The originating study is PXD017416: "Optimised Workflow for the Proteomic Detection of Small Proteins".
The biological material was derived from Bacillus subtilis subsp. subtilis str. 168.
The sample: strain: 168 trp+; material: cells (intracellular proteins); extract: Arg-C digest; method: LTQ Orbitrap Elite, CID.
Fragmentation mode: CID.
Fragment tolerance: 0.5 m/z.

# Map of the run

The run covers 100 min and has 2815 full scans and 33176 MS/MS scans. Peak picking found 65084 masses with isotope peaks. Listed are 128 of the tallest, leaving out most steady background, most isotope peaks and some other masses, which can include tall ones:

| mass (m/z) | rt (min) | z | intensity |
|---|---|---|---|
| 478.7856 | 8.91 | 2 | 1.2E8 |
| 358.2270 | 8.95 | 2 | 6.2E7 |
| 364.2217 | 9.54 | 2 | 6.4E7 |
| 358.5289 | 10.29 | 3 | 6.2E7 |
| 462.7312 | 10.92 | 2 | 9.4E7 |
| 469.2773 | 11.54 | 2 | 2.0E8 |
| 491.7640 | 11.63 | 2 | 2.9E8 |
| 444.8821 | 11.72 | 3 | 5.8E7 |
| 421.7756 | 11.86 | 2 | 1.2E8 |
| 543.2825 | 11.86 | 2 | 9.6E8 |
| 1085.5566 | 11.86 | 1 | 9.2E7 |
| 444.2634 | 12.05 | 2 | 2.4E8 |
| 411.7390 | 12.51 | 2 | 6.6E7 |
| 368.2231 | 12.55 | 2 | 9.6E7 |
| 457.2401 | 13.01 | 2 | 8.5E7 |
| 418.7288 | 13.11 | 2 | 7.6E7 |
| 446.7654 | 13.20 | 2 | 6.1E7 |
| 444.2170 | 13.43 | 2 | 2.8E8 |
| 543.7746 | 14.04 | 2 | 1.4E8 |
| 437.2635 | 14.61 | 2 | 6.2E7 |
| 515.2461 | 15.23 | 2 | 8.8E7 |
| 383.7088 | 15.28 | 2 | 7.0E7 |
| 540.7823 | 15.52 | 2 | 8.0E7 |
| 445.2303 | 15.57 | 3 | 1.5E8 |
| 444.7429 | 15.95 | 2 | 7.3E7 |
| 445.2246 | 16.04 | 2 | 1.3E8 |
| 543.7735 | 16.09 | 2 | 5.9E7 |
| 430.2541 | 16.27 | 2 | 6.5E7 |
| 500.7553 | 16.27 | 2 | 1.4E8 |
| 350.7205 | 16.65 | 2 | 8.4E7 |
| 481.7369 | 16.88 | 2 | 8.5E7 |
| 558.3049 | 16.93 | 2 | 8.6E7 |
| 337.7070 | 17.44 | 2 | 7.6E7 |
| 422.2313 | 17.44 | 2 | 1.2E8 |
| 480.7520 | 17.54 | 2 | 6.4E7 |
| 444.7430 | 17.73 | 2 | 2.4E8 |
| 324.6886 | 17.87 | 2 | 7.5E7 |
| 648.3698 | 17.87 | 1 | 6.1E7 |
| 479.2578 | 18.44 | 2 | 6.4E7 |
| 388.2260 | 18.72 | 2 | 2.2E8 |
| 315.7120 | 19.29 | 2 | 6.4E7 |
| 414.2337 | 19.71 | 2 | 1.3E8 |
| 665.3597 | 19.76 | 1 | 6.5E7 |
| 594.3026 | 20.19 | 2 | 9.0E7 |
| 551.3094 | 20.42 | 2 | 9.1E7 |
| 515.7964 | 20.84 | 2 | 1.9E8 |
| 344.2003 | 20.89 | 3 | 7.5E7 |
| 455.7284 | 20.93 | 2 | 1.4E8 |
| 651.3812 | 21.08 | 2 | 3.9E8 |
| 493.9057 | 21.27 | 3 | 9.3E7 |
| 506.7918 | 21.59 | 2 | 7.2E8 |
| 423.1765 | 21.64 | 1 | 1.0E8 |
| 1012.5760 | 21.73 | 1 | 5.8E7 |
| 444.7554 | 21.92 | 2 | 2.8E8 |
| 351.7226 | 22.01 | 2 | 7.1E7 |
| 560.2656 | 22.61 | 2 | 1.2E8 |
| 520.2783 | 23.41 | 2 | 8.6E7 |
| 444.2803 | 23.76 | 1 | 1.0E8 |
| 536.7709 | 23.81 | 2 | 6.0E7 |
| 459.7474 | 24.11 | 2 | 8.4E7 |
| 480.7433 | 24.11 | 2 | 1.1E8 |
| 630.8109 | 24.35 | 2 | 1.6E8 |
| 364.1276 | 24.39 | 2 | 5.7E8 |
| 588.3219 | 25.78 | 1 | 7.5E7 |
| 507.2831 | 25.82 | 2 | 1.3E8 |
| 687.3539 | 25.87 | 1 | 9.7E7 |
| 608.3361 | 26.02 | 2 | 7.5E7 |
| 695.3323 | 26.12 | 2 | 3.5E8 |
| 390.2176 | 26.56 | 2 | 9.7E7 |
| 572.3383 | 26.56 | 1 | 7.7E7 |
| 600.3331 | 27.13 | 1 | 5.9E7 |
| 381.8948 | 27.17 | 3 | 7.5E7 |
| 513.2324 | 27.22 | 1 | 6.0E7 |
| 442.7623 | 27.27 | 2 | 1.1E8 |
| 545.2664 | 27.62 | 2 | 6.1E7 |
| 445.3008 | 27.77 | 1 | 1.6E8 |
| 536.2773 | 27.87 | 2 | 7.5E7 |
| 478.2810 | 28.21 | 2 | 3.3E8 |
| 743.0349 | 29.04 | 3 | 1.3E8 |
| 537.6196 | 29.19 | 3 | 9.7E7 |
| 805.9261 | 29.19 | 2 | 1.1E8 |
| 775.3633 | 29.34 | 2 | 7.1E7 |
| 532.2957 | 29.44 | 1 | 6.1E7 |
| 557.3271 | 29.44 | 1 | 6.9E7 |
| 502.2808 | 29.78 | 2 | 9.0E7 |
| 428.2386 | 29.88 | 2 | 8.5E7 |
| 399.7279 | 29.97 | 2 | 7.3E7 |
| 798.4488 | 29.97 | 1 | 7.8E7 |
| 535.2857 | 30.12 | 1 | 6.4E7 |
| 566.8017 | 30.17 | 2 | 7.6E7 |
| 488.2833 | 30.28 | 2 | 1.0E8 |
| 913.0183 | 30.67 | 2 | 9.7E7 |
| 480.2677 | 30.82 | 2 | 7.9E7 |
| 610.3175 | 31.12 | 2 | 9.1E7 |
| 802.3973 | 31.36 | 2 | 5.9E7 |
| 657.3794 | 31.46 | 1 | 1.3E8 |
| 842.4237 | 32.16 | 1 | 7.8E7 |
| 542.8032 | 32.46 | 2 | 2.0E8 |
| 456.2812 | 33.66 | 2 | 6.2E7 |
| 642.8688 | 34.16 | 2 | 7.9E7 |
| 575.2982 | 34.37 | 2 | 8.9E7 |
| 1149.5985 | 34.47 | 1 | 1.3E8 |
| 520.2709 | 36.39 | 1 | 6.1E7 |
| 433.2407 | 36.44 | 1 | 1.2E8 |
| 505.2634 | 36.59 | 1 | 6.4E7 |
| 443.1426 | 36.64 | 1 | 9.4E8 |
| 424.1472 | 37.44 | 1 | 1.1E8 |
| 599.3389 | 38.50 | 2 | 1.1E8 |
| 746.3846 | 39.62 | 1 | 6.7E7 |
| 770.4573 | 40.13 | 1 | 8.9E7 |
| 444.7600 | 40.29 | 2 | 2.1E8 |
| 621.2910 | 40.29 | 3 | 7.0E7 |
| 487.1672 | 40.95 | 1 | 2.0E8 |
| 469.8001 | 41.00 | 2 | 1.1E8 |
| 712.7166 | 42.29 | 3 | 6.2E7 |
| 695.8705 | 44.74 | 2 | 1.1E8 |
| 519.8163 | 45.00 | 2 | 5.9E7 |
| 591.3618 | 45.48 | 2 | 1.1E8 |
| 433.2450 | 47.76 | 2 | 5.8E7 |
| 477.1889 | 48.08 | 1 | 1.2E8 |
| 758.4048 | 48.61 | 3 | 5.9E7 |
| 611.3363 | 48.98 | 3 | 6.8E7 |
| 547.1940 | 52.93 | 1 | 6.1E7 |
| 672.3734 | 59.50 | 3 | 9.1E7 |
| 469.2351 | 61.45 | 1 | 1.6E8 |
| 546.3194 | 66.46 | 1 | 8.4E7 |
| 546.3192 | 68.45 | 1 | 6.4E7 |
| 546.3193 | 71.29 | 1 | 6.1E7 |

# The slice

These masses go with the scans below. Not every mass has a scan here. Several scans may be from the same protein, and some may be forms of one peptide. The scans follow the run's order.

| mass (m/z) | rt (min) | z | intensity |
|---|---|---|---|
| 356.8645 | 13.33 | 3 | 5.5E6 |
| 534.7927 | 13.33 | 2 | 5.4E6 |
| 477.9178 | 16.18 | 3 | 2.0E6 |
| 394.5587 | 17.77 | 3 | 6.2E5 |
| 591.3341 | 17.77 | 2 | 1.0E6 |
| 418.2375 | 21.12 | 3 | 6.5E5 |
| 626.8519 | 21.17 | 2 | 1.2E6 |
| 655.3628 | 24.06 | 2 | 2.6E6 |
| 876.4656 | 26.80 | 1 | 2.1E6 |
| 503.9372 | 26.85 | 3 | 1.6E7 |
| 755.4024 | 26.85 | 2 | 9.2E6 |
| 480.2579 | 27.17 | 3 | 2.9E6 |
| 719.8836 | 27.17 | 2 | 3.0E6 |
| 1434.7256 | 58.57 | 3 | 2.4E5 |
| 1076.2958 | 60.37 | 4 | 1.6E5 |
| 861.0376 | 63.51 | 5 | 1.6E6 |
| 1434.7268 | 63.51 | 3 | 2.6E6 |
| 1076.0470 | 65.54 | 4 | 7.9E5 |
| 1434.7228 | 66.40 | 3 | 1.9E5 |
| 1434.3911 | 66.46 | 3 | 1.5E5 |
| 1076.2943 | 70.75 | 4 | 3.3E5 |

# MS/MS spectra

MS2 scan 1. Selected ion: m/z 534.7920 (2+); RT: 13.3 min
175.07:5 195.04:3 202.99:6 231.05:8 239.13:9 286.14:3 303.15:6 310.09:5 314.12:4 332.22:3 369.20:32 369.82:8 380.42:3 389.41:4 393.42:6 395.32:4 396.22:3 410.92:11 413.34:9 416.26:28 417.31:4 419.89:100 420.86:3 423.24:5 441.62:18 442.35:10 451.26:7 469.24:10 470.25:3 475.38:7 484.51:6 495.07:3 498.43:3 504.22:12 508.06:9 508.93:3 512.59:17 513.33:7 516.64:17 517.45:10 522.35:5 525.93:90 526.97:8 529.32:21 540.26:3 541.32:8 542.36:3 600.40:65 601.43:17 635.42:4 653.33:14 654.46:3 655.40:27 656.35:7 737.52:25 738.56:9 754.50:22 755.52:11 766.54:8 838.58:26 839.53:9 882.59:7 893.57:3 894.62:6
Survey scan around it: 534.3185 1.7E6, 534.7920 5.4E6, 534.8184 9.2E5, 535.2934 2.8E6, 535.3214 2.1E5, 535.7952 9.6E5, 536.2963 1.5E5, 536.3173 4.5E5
Ions assigned:
175.07	y1 +R
303.15	y2 +Q
416.26	y3 +L
529.32	y4 +I
600.40	y5 +A
737.52	y6 +H
369.20	y6++
838.58	y7 +T
419.89	y7++
231.05	b2 +TE
332.22	b3 +T
469.24	b4 +H
540.26	b5 +A
653.33	b6 +I
766.54	b7 +L
894.62	b8 +Q
286.14	y2-NH3
410.92	y7-H2O++
314.12	b3-H2O
451.26	b4-H2O
635.42	b6-H2O
525.93	parent-H2O++
417.31	y3 M+1
470.25	b4 M+1
601.43	y5 M+1
654.46	b6 M+1
738.56	y6 M+1
839.53	y7 M+1
Candidates:
- TETHAILQR (0.99)
Protein: Flagellin (hag, P02968)

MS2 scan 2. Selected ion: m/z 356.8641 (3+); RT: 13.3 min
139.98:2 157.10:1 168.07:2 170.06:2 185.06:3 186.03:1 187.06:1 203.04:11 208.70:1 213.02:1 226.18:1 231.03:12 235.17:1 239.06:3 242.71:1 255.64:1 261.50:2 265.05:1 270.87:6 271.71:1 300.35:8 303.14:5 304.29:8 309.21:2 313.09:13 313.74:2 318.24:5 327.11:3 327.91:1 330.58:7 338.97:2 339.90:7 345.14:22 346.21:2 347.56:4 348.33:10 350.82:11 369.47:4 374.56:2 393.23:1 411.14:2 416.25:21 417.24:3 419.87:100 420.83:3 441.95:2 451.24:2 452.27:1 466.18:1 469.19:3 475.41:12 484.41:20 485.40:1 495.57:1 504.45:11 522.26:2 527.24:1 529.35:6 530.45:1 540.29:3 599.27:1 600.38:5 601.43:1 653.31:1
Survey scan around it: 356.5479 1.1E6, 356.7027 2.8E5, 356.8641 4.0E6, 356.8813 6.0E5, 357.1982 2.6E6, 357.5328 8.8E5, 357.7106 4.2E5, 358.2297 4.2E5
The same neutral mass as scan 1, in a different charge state and at about the same time. Recurring here: scan 1's b2, b4, b5, y2, y3, y4, y5 and y7++.
Ions assigned:
303.14	y2 +QR
416.25	y3 +L
529.35	y4 +I
600.38	y5 +A
419.87	y7++ +TH
484.41	y8++ +E
231.03	b2 +TE
469.19	b4 +TH
540.29	b5 +A
327.11	b6++ +I
475.41	y8-H2O++
203.04	a2
350.82	parent-H2O+++
417.24	y3 M+1
530.45	y4 M+1
601.43	y5 M+1
Candidates:
- TETHAILQR (0.99)
Protein: Flagellin (hag, P02968)

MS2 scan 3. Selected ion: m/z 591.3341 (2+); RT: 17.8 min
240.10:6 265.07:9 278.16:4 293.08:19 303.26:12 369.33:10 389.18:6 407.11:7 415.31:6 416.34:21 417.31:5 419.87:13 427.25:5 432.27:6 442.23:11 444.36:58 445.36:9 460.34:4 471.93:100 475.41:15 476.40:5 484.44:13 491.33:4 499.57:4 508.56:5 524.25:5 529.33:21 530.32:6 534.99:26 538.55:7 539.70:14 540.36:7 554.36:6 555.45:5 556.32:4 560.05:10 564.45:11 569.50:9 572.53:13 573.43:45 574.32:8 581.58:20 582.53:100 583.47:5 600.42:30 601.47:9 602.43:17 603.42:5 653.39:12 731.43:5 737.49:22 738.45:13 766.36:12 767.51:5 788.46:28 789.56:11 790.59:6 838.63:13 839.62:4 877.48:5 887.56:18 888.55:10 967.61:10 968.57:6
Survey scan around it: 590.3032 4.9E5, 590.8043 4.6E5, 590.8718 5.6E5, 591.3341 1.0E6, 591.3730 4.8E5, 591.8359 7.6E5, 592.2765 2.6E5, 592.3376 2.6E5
Against scan 2, this peptide measures about 113.08 Da heavier. Shared peaks include that scan's y2, y3, y4, y5, y7++ and y8++. Shifted by that mass: that scan's b5 to 653.39 (b6 here).
Ions assigned:
303.26	y2 +QR
416.34	y3 +L
529.33	y4 +I
600.42	y5 +A
737.49	y6 +H
369.33	y6++
838.63	y7 +T
419.87	y7++
967.61	y8 +E
484.44	y8++
534.99	y9++ +T
653.39	b6
766.36	b7 +I
427.25	b4-H2O
554.36	a5
582.53	parent-H2O++
530.32	y4 M+1
601.47	y5 M+1
738.45	y6 M+1
767.51	b7 M+1
839.62	y7 M+1
968.57	y8 M+1
Candidates:
- LTETHAILQR (0.99)
Protein: Flagellin (hag, P02968)

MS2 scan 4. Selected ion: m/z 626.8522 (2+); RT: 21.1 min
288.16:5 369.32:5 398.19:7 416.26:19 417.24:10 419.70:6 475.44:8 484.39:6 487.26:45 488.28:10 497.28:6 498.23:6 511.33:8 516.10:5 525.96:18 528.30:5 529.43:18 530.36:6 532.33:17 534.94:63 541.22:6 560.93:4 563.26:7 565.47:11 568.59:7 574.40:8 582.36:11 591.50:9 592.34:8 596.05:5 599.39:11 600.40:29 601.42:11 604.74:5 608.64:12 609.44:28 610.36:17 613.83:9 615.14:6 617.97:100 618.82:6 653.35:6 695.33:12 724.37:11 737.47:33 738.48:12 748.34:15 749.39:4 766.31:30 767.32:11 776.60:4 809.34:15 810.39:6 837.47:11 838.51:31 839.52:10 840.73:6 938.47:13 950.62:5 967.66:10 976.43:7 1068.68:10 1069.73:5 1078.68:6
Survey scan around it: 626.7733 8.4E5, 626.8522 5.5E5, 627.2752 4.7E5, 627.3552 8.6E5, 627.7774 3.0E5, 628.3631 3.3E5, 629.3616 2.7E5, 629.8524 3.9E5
Compared with scan 3, the neutral mass is about 71.04 Da heavier. Shared peaks include that scan's y4, y5, y6, y6++, y7, y8, y8++ and y9++. Shifted by that mass: scan 3's b6 to 724.37 (b7 here), b7 to 837.47 (b8 here).
Ions assigned:
416.26	y3 +LQR
529.43	y4 +I
600.40	y5 +A
737.47	y6 +H
369.32	y6++
838.51	y7 +T
967.66	y8 +E
484.39	y8++
1068.68	y9 +T
534.94	y9++
591.50	y10++ +L
653.35	b6
724.37	b7 +A
837.47	b8 +I
1078.68	b10 +LQ
511.33	y4-H2O
525.96	y9-H2O++
582.36	y5-H2O or y10-H2O++
617.97	parent-H2O++
530.36	y4 M+1
601.42	y5 M+1
738.48	y6 M+1
839.52	y7 M+1
1069.73	y9 M+1
Candidates:
- ALTETHAILQR (0.99)
Protein: Flagellin (hag, P02968)

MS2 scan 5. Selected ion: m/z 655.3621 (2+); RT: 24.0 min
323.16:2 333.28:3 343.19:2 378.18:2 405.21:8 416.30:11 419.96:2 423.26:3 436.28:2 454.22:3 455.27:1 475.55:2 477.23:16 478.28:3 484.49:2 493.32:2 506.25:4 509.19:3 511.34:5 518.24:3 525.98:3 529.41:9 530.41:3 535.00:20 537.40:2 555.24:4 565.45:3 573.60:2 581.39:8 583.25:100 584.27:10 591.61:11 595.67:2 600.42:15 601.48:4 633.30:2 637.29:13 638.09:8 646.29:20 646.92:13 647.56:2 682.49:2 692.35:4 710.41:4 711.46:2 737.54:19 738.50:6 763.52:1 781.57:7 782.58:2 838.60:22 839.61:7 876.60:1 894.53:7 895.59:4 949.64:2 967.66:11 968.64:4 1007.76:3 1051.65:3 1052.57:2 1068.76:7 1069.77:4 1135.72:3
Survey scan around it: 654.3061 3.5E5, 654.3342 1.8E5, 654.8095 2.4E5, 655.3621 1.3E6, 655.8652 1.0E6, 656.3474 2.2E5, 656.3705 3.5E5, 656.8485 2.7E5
Compared with scan 4, this peptide measures about 57.02 Da heavier. Recurring here: that scan's y4, y5, y6, y7, y8, y9, y9++ and y10++. Shifted by that mass: scan 4's b6 to 710.41 (b7 here), b7 to 781.57 (b8 here), b8 to 894.53 (b9 here), b10 to 1135.72 (b11 here).
Ions assigned:
416.30	y3 +LQR
529.41	y4 +I
600.42	y5 +A
737.54	y6 +H
838.60	y7 +T
419.96	y7++
967.66	y8 +E
1068.76	y9 +T
535.00	y9++
591.61	y10++ +L
343.19	b4
710.41	b7 +ETH
781.57	b8 +A
894.53	b9 +I
1007.76	b10 +L
1135.72	b11 +Q
511.34	y4-H2O
949.64	y8-H2O
1051.65	y9-NH3
454.22	b5-H2O
692.35	b7-H2O
646.29	parent-H2O++
530.41	y4 M+1
601.48	y5 M+1
711.46	b7 M+1
738.50	y6 M+1
782.58	b8 M+1
839.61	y7 M+1
895.59	b9 M+1
968.64	y8 M+1
1052.57	y9-NH3 M+1
1069.77	y9 M+1
Candidates:
- GALTETHAILQR (0.99)
Protein: Flagellin (hag, P02968)

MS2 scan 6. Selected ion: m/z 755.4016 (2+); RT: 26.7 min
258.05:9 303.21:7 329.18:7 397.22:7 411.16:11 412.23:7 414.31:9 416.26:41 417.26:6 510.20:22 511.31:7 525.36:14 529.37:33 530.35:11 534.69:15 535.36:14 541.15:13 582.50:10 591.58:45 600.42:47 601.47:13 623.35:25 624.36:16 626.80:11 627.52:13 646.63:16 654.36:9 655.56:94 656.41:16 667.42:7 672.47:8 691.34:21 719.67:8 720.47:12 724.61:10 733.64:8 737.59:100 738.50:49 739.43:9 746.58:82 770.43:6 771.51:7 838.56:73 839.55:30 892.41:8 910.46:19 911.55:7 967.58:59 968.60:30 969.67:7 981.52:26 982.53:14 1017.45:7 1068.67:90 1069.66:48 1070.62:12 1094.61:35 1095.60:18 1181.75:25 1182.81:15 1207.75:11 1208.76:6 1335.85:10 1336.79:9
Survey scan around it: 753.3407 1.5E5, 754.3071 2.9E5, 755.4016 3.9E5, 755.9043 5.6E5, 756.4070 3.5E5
Relative to scan 5, the neutral mass is about 200.08 Da heavier. Shared peaks include scan 5's y3, y4, y5, y6, y7, y8, y9 and y10++. Shifted by that mass: scan 5's b7 to 910.46 (b9 here), b8 to 981.52 (b10 here), b9 to 1094.61 (b11 here), b10 to 1207.75 (b12 here), b11 to 1335.85 (b13 here).
Ions assigned:
303.21	y2 +QR
416.26	y3 +L
529.37	y4 +I
600.42	y5 +A
737.59	y6 +H
838.56	y7 +T
967.58	y8 +E
1068.67	y9 +T
1181.75	y10 +L
591.58	y10++
655.56	y12++ +GA
258.05	b3 +AEG
329.18	b4 +A
672.47	b7 +LTE
910.46	b9 +TH
981.52	b10 +A
1094.61	b11 +I
1207.75	b12 +L
1335.85	b13 +Q
525.36	b6-H2O
654.36	b7-H2O
892.41	b9-H2O
414.31	a5
582.50	y5-H2O or y10-H2O++
746.58	parent-H2O++
417.26	y3 M+1
530.35	y4 M+1
601.47	y5 M+1
738.50	y6 M+1
839.55	y7 M+1
911.55	b9 M+1
968.60	y8 M+1
982.53	b10 M+1
1069.66	y9 M+1
1095.60	b11 M+1
1182.81	y10 M+1
1208.76	b12 M+1
1336.79	b13 M+1
Candidates:
- AEGALTETHAILQR (0.99)
Protein: Flagellin (hag, P02968)

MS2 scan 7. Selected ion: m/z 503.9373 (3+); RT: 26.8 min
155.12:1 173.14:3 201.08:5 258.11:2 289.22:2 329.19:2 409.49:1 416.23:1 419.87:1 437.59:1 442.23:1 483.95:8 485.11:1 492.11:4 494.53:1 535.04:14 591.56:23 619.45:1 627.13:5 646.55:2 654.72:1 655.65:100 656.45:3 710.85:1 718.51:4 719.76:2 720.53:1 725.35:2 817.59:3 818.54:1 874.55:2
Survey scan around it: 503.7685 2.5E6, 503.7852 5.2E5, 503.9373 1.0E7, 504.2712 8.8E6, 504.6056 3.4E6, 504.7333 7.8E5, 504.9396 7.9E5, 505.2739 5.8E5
Ions assigned:
535.04	y9++
591.56	y10++ +L
627.13	y11++ +A
655.65	y12++ +G
719.76	y13++ +E
201.08	b2 +AE
646.55	y12-H2O++
173.14	a2
Candidates:
- AEGALTETHAILQR (0.99)
Protein: Flagellin (hag, P02968)

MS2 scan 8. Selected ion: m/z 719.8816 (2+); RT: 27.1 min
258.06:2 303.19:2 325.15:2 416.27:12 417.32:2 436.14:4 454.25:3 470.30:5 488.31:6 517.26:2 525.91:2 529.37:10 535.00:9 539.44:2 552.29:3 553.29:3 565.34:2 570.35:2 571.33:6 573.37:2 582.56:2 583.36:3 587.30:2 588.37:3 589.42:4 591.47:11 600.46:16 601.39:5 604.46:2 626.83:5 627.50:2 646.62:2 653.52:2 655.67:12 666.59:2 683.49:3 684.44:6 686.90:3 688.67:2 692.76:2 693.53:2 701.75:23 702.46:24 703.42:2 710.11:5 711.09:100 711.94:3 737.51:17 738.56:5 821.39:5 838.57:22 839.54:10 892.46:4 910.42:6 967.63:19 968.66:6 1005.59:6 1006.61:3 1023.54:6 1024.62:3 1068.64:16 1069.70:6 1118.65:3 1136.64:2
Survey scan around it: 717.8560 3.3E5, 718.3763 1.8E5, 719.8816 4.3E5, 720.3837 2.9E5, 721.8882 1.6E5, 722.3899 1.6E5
Compared with scan 6, the neutral mass is about 71.04 Da lighter. The peaks in common include scan 6's y4, y5, y6, y7, y8, y9, y10++ and y12++. Moved by the same mass: scan 6's b7 to 601.39 (b6 here), b10 to 910.42 (b9 here), b11 to 1023.54 (b10 here), b12 to 1136.64 (b11 here).
Ions assigned:
303.19	y2 +QR
416.27	y3 +L
529.37	y4 +I
600.46	y5 +A
737.51	y6 +H
838.57	y7 +T
967.63	y8 +E
1068.64	y9 +T
535.00	y9++
591.47	y10++ +L
655.67	y12++ +GA
601.39	b6
702.46	b7 +T
910.42	b9 +HA
1023.54	b10 +I
1136.64	b11 +L
454.25	b5-H2O
684.44	b7-H2O
821.39	b8-H2O
892.46	b9-H2O
1005.59	b10-H2O
1118.65	b11-H2O
573.37	a6
711.09	parent-H2O++
417.32	y3 M+1
703.42	b7 M+1
738.56	y6 M+1
968.66	y8 M+1
1006.61	b10-H2O M+1
1024.62	b10 M+1
1069.70	y9 M+1
Candidates:
- EGALTETHAILQR (0.99)
Protein: Flagellin (hag, P02968)

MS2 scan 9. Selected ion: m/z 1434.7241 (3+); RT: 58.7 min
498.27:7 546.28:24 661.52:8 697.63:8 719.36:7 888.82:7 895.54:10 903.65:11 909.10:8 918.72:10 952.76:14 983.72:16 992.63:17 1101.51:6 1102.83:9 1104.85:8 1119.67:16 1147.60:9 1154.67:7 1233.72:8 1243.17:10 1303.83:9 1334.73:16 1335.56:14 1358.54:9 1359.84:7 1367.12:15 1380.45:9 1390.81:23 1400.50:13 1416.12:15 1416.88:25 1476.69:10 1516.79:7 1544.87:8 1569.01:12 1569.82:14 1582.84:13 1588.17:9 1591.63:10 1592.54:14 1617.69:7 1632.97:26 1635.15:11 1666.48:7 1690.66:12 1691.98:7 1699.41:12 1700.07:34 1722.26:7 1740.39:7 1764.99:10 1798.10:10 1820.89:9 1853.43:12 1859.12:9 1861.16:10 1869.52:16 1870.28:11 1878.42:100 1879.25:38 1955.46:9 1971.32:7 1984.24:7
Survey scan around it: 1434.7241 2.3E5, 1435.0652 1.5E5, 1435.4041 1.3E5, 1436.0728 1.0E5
Ions assigned:
661.52	y6
903.65	y8 +EI
1119.67	y10 +TD
1303.83	y12 +AL
1390.81	y13 +S
1632.97	y15 +EI
1367.12	y25++
895.54	b8
952.76	b9 +G
1569.01	b15
1984.24	b19
992.63	b19++
1700.07	b32++
1820.89	b34++ +EI
1878.42	b35++ +D
1101.51	y10-H2O
1358.54	y25-H2O++
1666.48	y31-H2O++
1104.85	b21-H2O++
1869.52	b35-H2O++
1569.82	b15 M+1
Candidates:
- VRELVVQAGNTGTQDKATDLQ[Deamidated]SIQDEISALTDEIDGISNR isolated at M+1 (0.55)
- VRELVVQAGNTGTQ[Deamidated]DKATDLQSIQDEISALTDEIDGISNR isolated at M+1 (0.20)
Protein: Flagellin (hag, P02968), if the peptide is right

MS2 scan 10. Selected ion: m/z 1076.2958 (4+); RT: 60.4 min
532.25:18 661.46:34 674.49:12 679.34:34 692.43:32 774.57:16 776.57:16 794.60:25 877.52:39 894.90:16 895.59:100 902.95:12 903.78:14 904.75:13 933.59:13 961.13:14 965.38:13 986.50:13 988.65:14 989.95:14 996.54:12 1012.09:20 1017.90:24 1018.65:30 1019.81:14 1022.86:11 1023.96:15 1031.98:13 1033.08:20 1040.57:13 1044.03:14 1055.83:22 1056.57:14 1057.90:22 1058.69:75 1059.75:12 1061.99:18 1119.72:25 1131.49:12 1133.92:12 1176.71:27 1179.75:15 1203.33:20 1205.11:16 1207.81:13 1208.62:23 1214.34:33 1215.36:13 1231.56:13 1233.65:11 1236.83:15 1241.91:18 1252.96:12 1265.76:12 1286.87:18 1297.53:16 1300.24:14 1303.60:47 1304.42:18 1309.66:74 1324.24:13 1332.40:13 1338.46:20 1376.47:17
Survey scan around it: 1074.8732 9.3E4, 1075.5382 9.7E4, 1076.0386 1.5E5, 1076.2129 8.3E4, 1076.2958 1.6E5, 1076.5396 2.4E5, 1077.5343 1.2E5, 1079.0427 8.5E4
Ions assigned:
661.46	y6
774.57	y7 +I
1018.65	y9 +DE
1119.72	y10 +T
895.59	b8
1309.66	b37+++
877.52	b8-H2O
1303.60	y12 or y24++
1019.81	y9 M+1
Candidates:
- VRELVVQAGNTGTQDKATDLQ[Deamidated]SIQDEISALTDEIDGISNR isolated at M+1 (0.30)
- VRELVVQAGNTGTQ[Deamidated]DKATDLQSIQDEISALTDEIDGISNR isolated at M+1 (0.25)
Protein: Flagellin (hag, P02968), if the peptide is right

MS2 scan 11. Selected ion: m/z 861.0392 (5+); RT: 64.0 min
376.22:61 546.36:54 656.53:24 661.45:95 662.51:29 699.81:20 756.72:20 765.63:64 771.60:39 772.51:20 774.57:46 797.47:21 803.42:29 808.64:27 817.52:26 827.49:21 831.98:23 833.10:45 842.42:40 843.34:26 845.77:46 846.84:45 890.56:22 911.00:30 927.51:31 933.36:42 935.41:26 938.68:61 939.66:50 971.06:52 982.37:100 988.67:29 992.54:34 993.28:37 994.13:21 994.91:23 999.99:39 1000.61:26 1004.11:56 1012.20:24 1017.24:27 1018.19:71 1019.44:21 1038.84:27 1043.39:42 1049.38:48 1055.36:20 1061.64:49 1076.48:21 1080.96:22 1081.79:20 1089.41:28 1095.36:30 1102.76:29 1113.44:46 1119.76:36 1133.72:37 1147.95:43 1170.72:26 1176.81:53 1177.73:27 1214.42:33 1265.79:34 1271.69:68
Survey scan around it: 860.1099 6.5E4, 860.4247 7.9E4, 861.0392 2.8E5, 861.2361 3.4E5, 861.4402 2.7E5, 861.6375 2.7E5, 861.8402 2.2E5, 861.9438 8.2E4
Ions assigned:
376.22	y3 +SNR
546.36	y5 +GI
661.45	y6 +D
774.57	y7 +I
1119.76	y10 +TDE
938.68	y17++
1102.76	y20++ +QSI
1049.38	b20++
699.81	b20+++
1113.44	b21++ +Q
771.60	b22+++ +S
890.56	b25+++ +IQD
933.36	b26+++ +E
971.06	b27+++ +I
1271.69	b36+++
1000.61	y9-H2O
935.41	b18++ or b9-NH3
992.54	b19++ or y27+++
662.51	y6 M+1
Candidates:
- VRELVVQAGNTGTQDKATDLQSIQDEISALTDEIDGISNR isolated at M+1 (0.70)
- VRELVVQ[Deamidated]AGNTGTQDKATDLQSIQDEISALTDEIDGISNR (0.05)
Protein: Flagellin (hag, P02968), if the peptide is right

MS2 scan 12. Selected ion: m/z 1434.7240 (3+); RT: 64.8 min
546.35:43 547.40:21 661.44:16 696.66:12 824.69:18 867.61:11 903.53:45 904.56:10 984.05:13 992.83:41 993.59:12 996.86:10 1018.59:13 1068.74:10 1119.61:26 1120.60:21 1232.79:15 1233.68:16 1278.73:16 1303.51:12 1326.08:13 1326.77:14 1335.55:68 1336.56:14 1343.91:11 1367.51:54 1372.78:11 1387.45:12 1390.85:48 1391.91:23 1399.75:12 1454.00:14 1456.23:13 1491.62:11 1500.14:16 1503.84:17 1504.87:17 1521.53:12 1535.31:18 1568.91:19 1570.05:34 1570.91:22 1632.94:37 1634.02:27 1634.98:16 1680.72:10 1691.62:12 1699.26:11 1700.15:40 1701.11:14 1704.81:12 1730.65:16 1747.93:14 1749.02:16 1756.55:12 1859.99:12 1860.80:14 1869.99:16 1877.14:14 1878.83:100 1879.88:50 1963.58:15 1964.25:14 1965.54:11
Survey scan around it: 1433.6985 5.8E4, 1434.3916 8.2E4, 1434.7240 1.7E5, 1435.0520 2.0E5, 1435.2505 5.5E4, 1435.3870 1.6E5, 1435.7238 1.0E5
Ions assigned:
546.35	y5
661.44	y6 +D
903.53	y8 +EI
1018.59	y9 +D
1119.61	y10 +T
1232.79	y11 +L
1390.85	y13 +SA
1503.84	y14 +I
1632.94	y15 +E
1747.93	y16 +D
1303.51	y24++
1367.51	y25++ +K
696.66	b6
824.69	b7 +Q
1454.00	b14
1568.91	b15 +D
992.83	b19++
1335.55	b25++
1399.75	b26++ +E
1456.23	b27++ +I
1500.14	b28++ +S
1535.31	b29++ +A
1700.15	b32++ +LTD
1878.83	b35++ +EID
1963.58	b37++ +GI
1372.78	y13-H2O
1859.99	y17-NH3
1730.65	y33-H2O++
867.61	a8
547.40	y5 M+1
904.56	y8 M+1
1120.60	y10 M+1
1391.91	y13 M+1
1504.87	y14 M+1
1634.02	y15 M+1
1749.02	y16 M+1
1860.80	y17-NH3 M+1
Candidates:
- VRELVVQAGNTGTQDKATDLQSIQ[Deamidated]DEISALTDEIDGISNR isolated at M+1 (0.55)
- VRELVVQAGNTGTQ[Deamidated]DKATDLQSIQDEISALTDEIDGISNR isolated at M+1 (0.30)
Protein: Flagellin (hag, P02968)

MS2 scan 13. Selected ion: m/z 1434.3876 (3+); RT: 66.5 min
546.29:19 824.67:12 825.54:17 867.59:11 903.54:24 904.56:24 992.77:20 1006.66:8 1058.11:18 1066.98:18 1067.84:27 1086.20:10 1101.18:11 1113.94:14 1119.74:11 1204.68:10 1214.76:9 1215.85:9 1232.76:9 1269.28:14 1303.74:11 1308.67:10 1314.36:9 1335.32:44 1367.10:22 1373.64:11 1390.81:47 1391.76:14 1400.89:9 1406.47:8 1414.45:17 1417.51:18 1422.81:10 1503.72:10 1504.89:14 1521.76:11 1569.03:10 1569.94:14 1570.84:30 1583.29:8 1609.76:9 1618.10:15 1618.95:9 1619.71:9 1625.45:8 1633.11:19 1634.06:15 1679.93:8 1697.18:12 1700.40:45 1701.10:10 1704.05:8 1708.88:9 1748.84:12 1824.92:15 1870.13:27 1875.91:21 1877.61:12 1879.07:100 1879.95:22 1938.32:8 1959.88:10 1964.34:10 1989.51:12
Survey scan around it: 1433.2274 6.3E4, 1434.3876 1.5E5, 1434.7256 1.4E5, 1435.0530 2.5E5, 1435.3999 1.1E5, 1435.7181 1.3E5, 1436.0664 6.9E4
Ions assigned:
546.29	y5
903.54	y8 +EID
1119.74	y10 +TD
1232.76	y11 +L
1303.74	y12 +A
1390.81	y13 +S
1503.72	y14 +I
1875.91	y17 +QDE
1367.10	y25++
1704.05	y32++
824.67	b7
1569.03	b15
1697.18	b16 +K
992.77	b19++ +ATD
1113.94	b21++ +LQ[Deamidated]
1335.32	b25++
1679.93	b16-NH3
1204.68	b23-H2O++
867.59	a8
1214.76	y11-H2O or b34+++
1391.76	y13 M+1
Candidates:
- VRELVVQAGNTGTQDKATDLQ[Deamidated]SIQDEISALTDEIDGISNR (0.30)
- VRELVVQAGN[Deamidated]TGTQDKATDLQSIQDEISALTDEIDGISNR (0.20)
- VRELVVQAGNTGTQ[Deamidated]DKATDLQSIQDEISALTDEIDGISNR (0.15)
- VRELVVQ[Deamidated]AGNTGTQDKATDLQSIQDEISALTDEIDGISNR (0.10)
Too few site-determining ions to place the modification firmly.
Protein: Flagellin (hag, P02968), if the peptide is right

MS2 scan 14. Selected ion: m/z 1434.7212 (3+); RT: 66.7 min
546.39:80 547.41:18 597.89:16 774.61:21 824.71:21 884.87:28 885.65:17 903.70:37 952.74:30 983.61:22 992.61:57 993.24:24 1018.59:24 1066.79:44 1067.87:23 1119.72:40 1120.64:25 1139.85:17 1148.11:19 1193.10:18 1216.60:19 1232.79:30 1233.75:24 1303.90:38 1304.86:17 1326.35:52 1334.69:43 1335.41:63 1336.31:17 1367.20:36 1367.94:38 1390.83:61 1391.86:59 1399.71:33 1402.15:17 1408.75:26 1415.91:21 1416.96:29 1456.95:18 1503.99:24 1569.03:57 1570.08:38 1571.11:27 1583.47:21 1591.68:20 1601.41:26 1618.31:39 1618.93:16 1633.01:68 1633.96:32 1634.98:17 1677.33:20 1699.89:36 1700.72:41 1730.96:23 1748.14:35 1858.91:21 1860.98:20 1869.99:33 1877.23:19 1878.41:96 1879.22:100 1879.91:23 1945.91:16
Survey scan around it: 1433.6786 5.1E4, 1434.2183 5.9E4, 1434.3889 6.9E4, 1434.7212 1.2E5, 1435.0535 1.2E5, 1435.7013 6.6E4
Ions assigned:
546.39	y5
774.61	y7 +ID
903.70	y8 +E
1018.59	y9 +D
1119.72	y10 +T
1232.79	y11 +L
1303.90	y12 +A
1390.83	y13 +S
1503.99	y14 +I
1633.01	y15 +E
1748.14	y16 +D
1877.23	y17 +Q[Deamidated]
1367.20	y25++
1618.31	y30++
824.71	b7
952.74	b9 +AG
1066.79	b10 +N
1569.03	b15
992.61	b19++
1335.41	b25++
1399.71	b26++ +E
1699.89	b32++
1878.41	b35++ +EID
1858.91	y17-H2O
1415.91	y26-H2O++
1139.85	a11
547.41	y5 M+1
1067.87	b10 M+1
1120.64	y10 M+1
1233.75	y11 M+1
1304.86	y12 M+1
1391.86	y13 M+1
1570.08	b15 M+1
1633.96	y15 M+1
Candidates:
- VRELVVQAGNTGTQDKATDLQSIQ[Deamidated]DEISALTDEIDGISNR isolated at M+1 (0.60)
- VRELVVQAGN[Deamidated]TGTQDKATDLQSIQDEISALTDEIDGISNR isolated at M+1 (0.30)
Protein: Flagellin (hag, P02968)

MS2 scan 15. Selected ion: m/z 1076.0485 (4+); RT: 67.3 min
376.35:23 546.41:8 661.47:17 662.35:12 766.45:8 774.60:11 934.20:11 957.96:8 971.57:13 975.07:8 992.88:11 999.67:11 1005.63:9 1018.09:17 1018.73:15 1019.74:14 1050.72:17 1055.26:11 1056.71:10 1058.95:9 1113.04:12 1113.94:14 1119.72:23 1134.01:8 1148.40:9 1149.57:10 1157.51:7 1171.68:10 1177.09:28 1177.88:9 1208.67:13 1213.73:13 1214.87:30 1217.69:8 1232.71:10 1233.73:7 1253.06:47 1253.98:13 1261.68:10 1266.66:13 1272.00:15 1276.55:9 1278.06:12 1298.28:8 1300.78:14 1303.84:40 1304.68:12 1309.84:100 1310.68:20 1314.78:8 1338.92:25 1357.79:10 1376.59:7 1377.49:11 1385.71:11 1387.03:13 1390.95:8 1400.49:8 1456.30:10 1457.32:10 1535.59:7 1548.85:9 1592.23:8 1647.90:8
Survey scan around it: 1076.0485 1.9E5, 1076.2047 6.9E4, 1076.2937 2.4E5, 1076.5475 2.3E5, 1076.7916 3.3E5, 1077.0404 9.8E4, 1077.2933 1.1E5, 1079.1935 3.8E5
Ions assigned:
376.35	y3 +SNR
546.41	y5 +GI
661.47	y6 +D
774.60	y7 +I
1018.73	y9 +DE
1119.72	y10 +T
1232.71	y11 +L
1303.84	y12 +A
1113.94	b21++
1157.51	b22++ +S
1213.73	b23++ +I
1278.06	b24++ +Q
1456.30	b27++ +DEI
971.57	b27+++
1535.59	b29++ +SA
1592.23	b30++ +L
1134.01	b32+++ +TD
1253.06	b35+++ +EID
1272.00	b36+++ +G
1376.59	b39+++ +ISN
1357.79	y25-H2O++
1148.40	b22-H2O++
1233.73	y11 M+1
1304.68	y12 M+1
Candidates:
- VRELVVQAGNTGTQ[Deamidated]DKATDLQSIQDEISALTDEIDGISNR (0.20)
- VRELVVQ[Deamidated]AGNTGTQDKATDLQSIQDEISALTDEIDGISNR (0.15)
- VRELVVQAGN[Deamidated]TGTQDKATDLQSIQDEISALTDEIDGISNR (0.15)
- VRELVVQAGNTGTQDKATDLQSIQDEISALTDEIDGISNR isolated at M+1 (0.10)
Protein: Flagellin (hag, P02968), if the peptide is right

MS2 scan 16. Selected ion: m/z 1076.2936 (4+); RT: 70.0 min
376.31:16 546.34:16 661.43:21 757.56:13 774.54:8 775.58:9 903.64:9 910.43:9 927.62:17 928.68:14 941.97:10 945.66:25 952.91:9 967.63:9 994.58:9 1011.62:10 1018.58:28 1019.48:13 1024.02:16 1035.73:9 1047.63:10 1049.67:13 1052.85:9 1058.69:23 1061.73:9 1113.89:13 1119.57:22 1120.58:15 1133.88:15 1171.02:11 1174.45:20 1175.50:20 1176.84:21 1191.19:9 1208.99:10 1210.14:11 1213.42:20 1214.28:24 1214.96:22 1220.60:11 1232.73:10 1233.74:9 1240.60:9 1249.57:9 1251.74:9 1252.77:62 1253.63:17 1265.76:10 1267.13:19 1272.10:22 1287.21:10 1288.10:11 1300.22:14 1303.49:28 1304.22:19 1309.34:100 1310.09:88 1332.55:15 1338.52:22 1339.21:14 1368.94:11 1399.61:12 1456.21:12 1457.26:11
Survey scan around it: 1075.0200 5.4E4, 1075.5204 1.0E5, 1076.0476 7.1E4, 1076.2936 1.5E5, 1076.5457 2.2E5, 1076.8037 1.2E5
Ions assigned:
376.31	y3 +SNR
546.34	y5 +GI
661.43	y6 +D
774.54	y7 +I
903.64	y8 +E
1018.58	y9 +D
1119.57	y10 +T
1232.73	y11 +L
1267.13	y23++
1113.89	b21++
1456.21	b27++
1252.77	b35+++
1309.34	b37+++ +GI
1049.67	b10-H2O or b20++
1019.48	y9 M+1
1120.58	y10 M+1
1233.74	y11 M+1
Candidates:
- VRELVVQAGN[Deamidated]TGTQDKATDLQSIQDEISALTDEIDGISNR isolated at M+1 (0.85)
Protein: Flagellin (hag, P02968)

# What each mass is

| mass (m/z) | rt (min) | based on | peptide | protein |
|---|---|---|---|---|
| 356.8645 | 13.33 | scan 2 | TETHAILQR | hag |
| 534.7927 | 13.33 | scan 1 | TETHAILQR | hag |
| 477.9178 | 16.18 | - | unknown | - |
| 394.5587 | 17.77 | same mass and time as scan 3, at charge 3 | LTETHAILQR | hag |
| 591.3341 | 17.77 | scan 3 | LTETHAILQR | hag |
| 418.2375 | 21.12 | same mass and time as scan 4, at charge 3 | ALTETHAILQR | hag |
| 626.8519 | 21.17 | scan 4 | ALTETHAILQR | hag |
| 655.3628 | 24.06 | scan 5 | GALTETHAILQR | hag |
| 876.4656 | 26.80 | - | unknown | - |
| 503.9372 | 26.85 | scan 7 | AEGALTETHAILQR | hag |
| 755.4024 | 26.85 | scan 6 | AEGALTETHAILQR | hag |
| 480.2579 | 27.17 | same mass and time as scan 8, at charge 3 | EGALTETHAILQR | hag |
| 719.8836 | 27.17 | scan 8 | EGALTETHAILQR | hag |
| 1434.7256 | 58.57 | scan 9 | VRELVVQAGNTGTQDKATDLQ[Deamidated]SIQDEISALTDEIDGISNR isolated at M+1 (uncertain) | hag, if the peptide is right |
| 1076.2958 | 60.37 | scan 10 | VRELVVQAGNTGTQDKATDLQ[Deamidated]SIQDEISALTDEIDGISNR isolated at M+1 (only a guess) | hag, if the peptide is right |
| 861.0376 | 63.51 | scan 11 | VRELVVQAGNTGTQDKATDLQSIQDEISALTDEIDGISNR isolated at M+1 (uncertain) | hag, if the peptide is right |
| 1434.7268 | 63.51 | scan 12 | VRELVVQAGNTGTQDKATDLQSIQ[Deamidated]DEISALTDEIDGISNR isolated at M+1 (uncertain) | hag |
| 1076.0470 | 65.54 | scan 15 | VRELVVQAGNTGTQ[Deamidated]DKATDLQSIQDEISALTDEIDGISNR (only a guess) | hag, if the peptide is right |
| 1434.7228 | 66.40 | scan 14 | VRELVVQAGNTGTQDKATDLQSIQ[Deamidated]DEISALTDEIDGISNR isolated at M+1 (uncertain) | hag |
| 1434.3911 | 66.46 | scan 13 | VRELVVQAGNTGTQDKATDLQ[Deamidated]SIQDEISALTDEIDGISNR (only a guess) | hag, if the peptide is right |
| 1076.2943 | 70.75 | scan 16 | VRELVVQAGN[Deamidated]TGTQDKATDLQSIQDEISALTDEIDGISNR isolated at M+1 | hag |

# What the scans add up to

- Scans 1, 2, 3, 4, 5, 6, 7, 8, 12, 14 and 16: 7 peptides of Flagellin (hag, P02968). These scans cover residues 76-129 of its 304 residues. Scans 9, 10, 11, 13 and 15 may belong here too.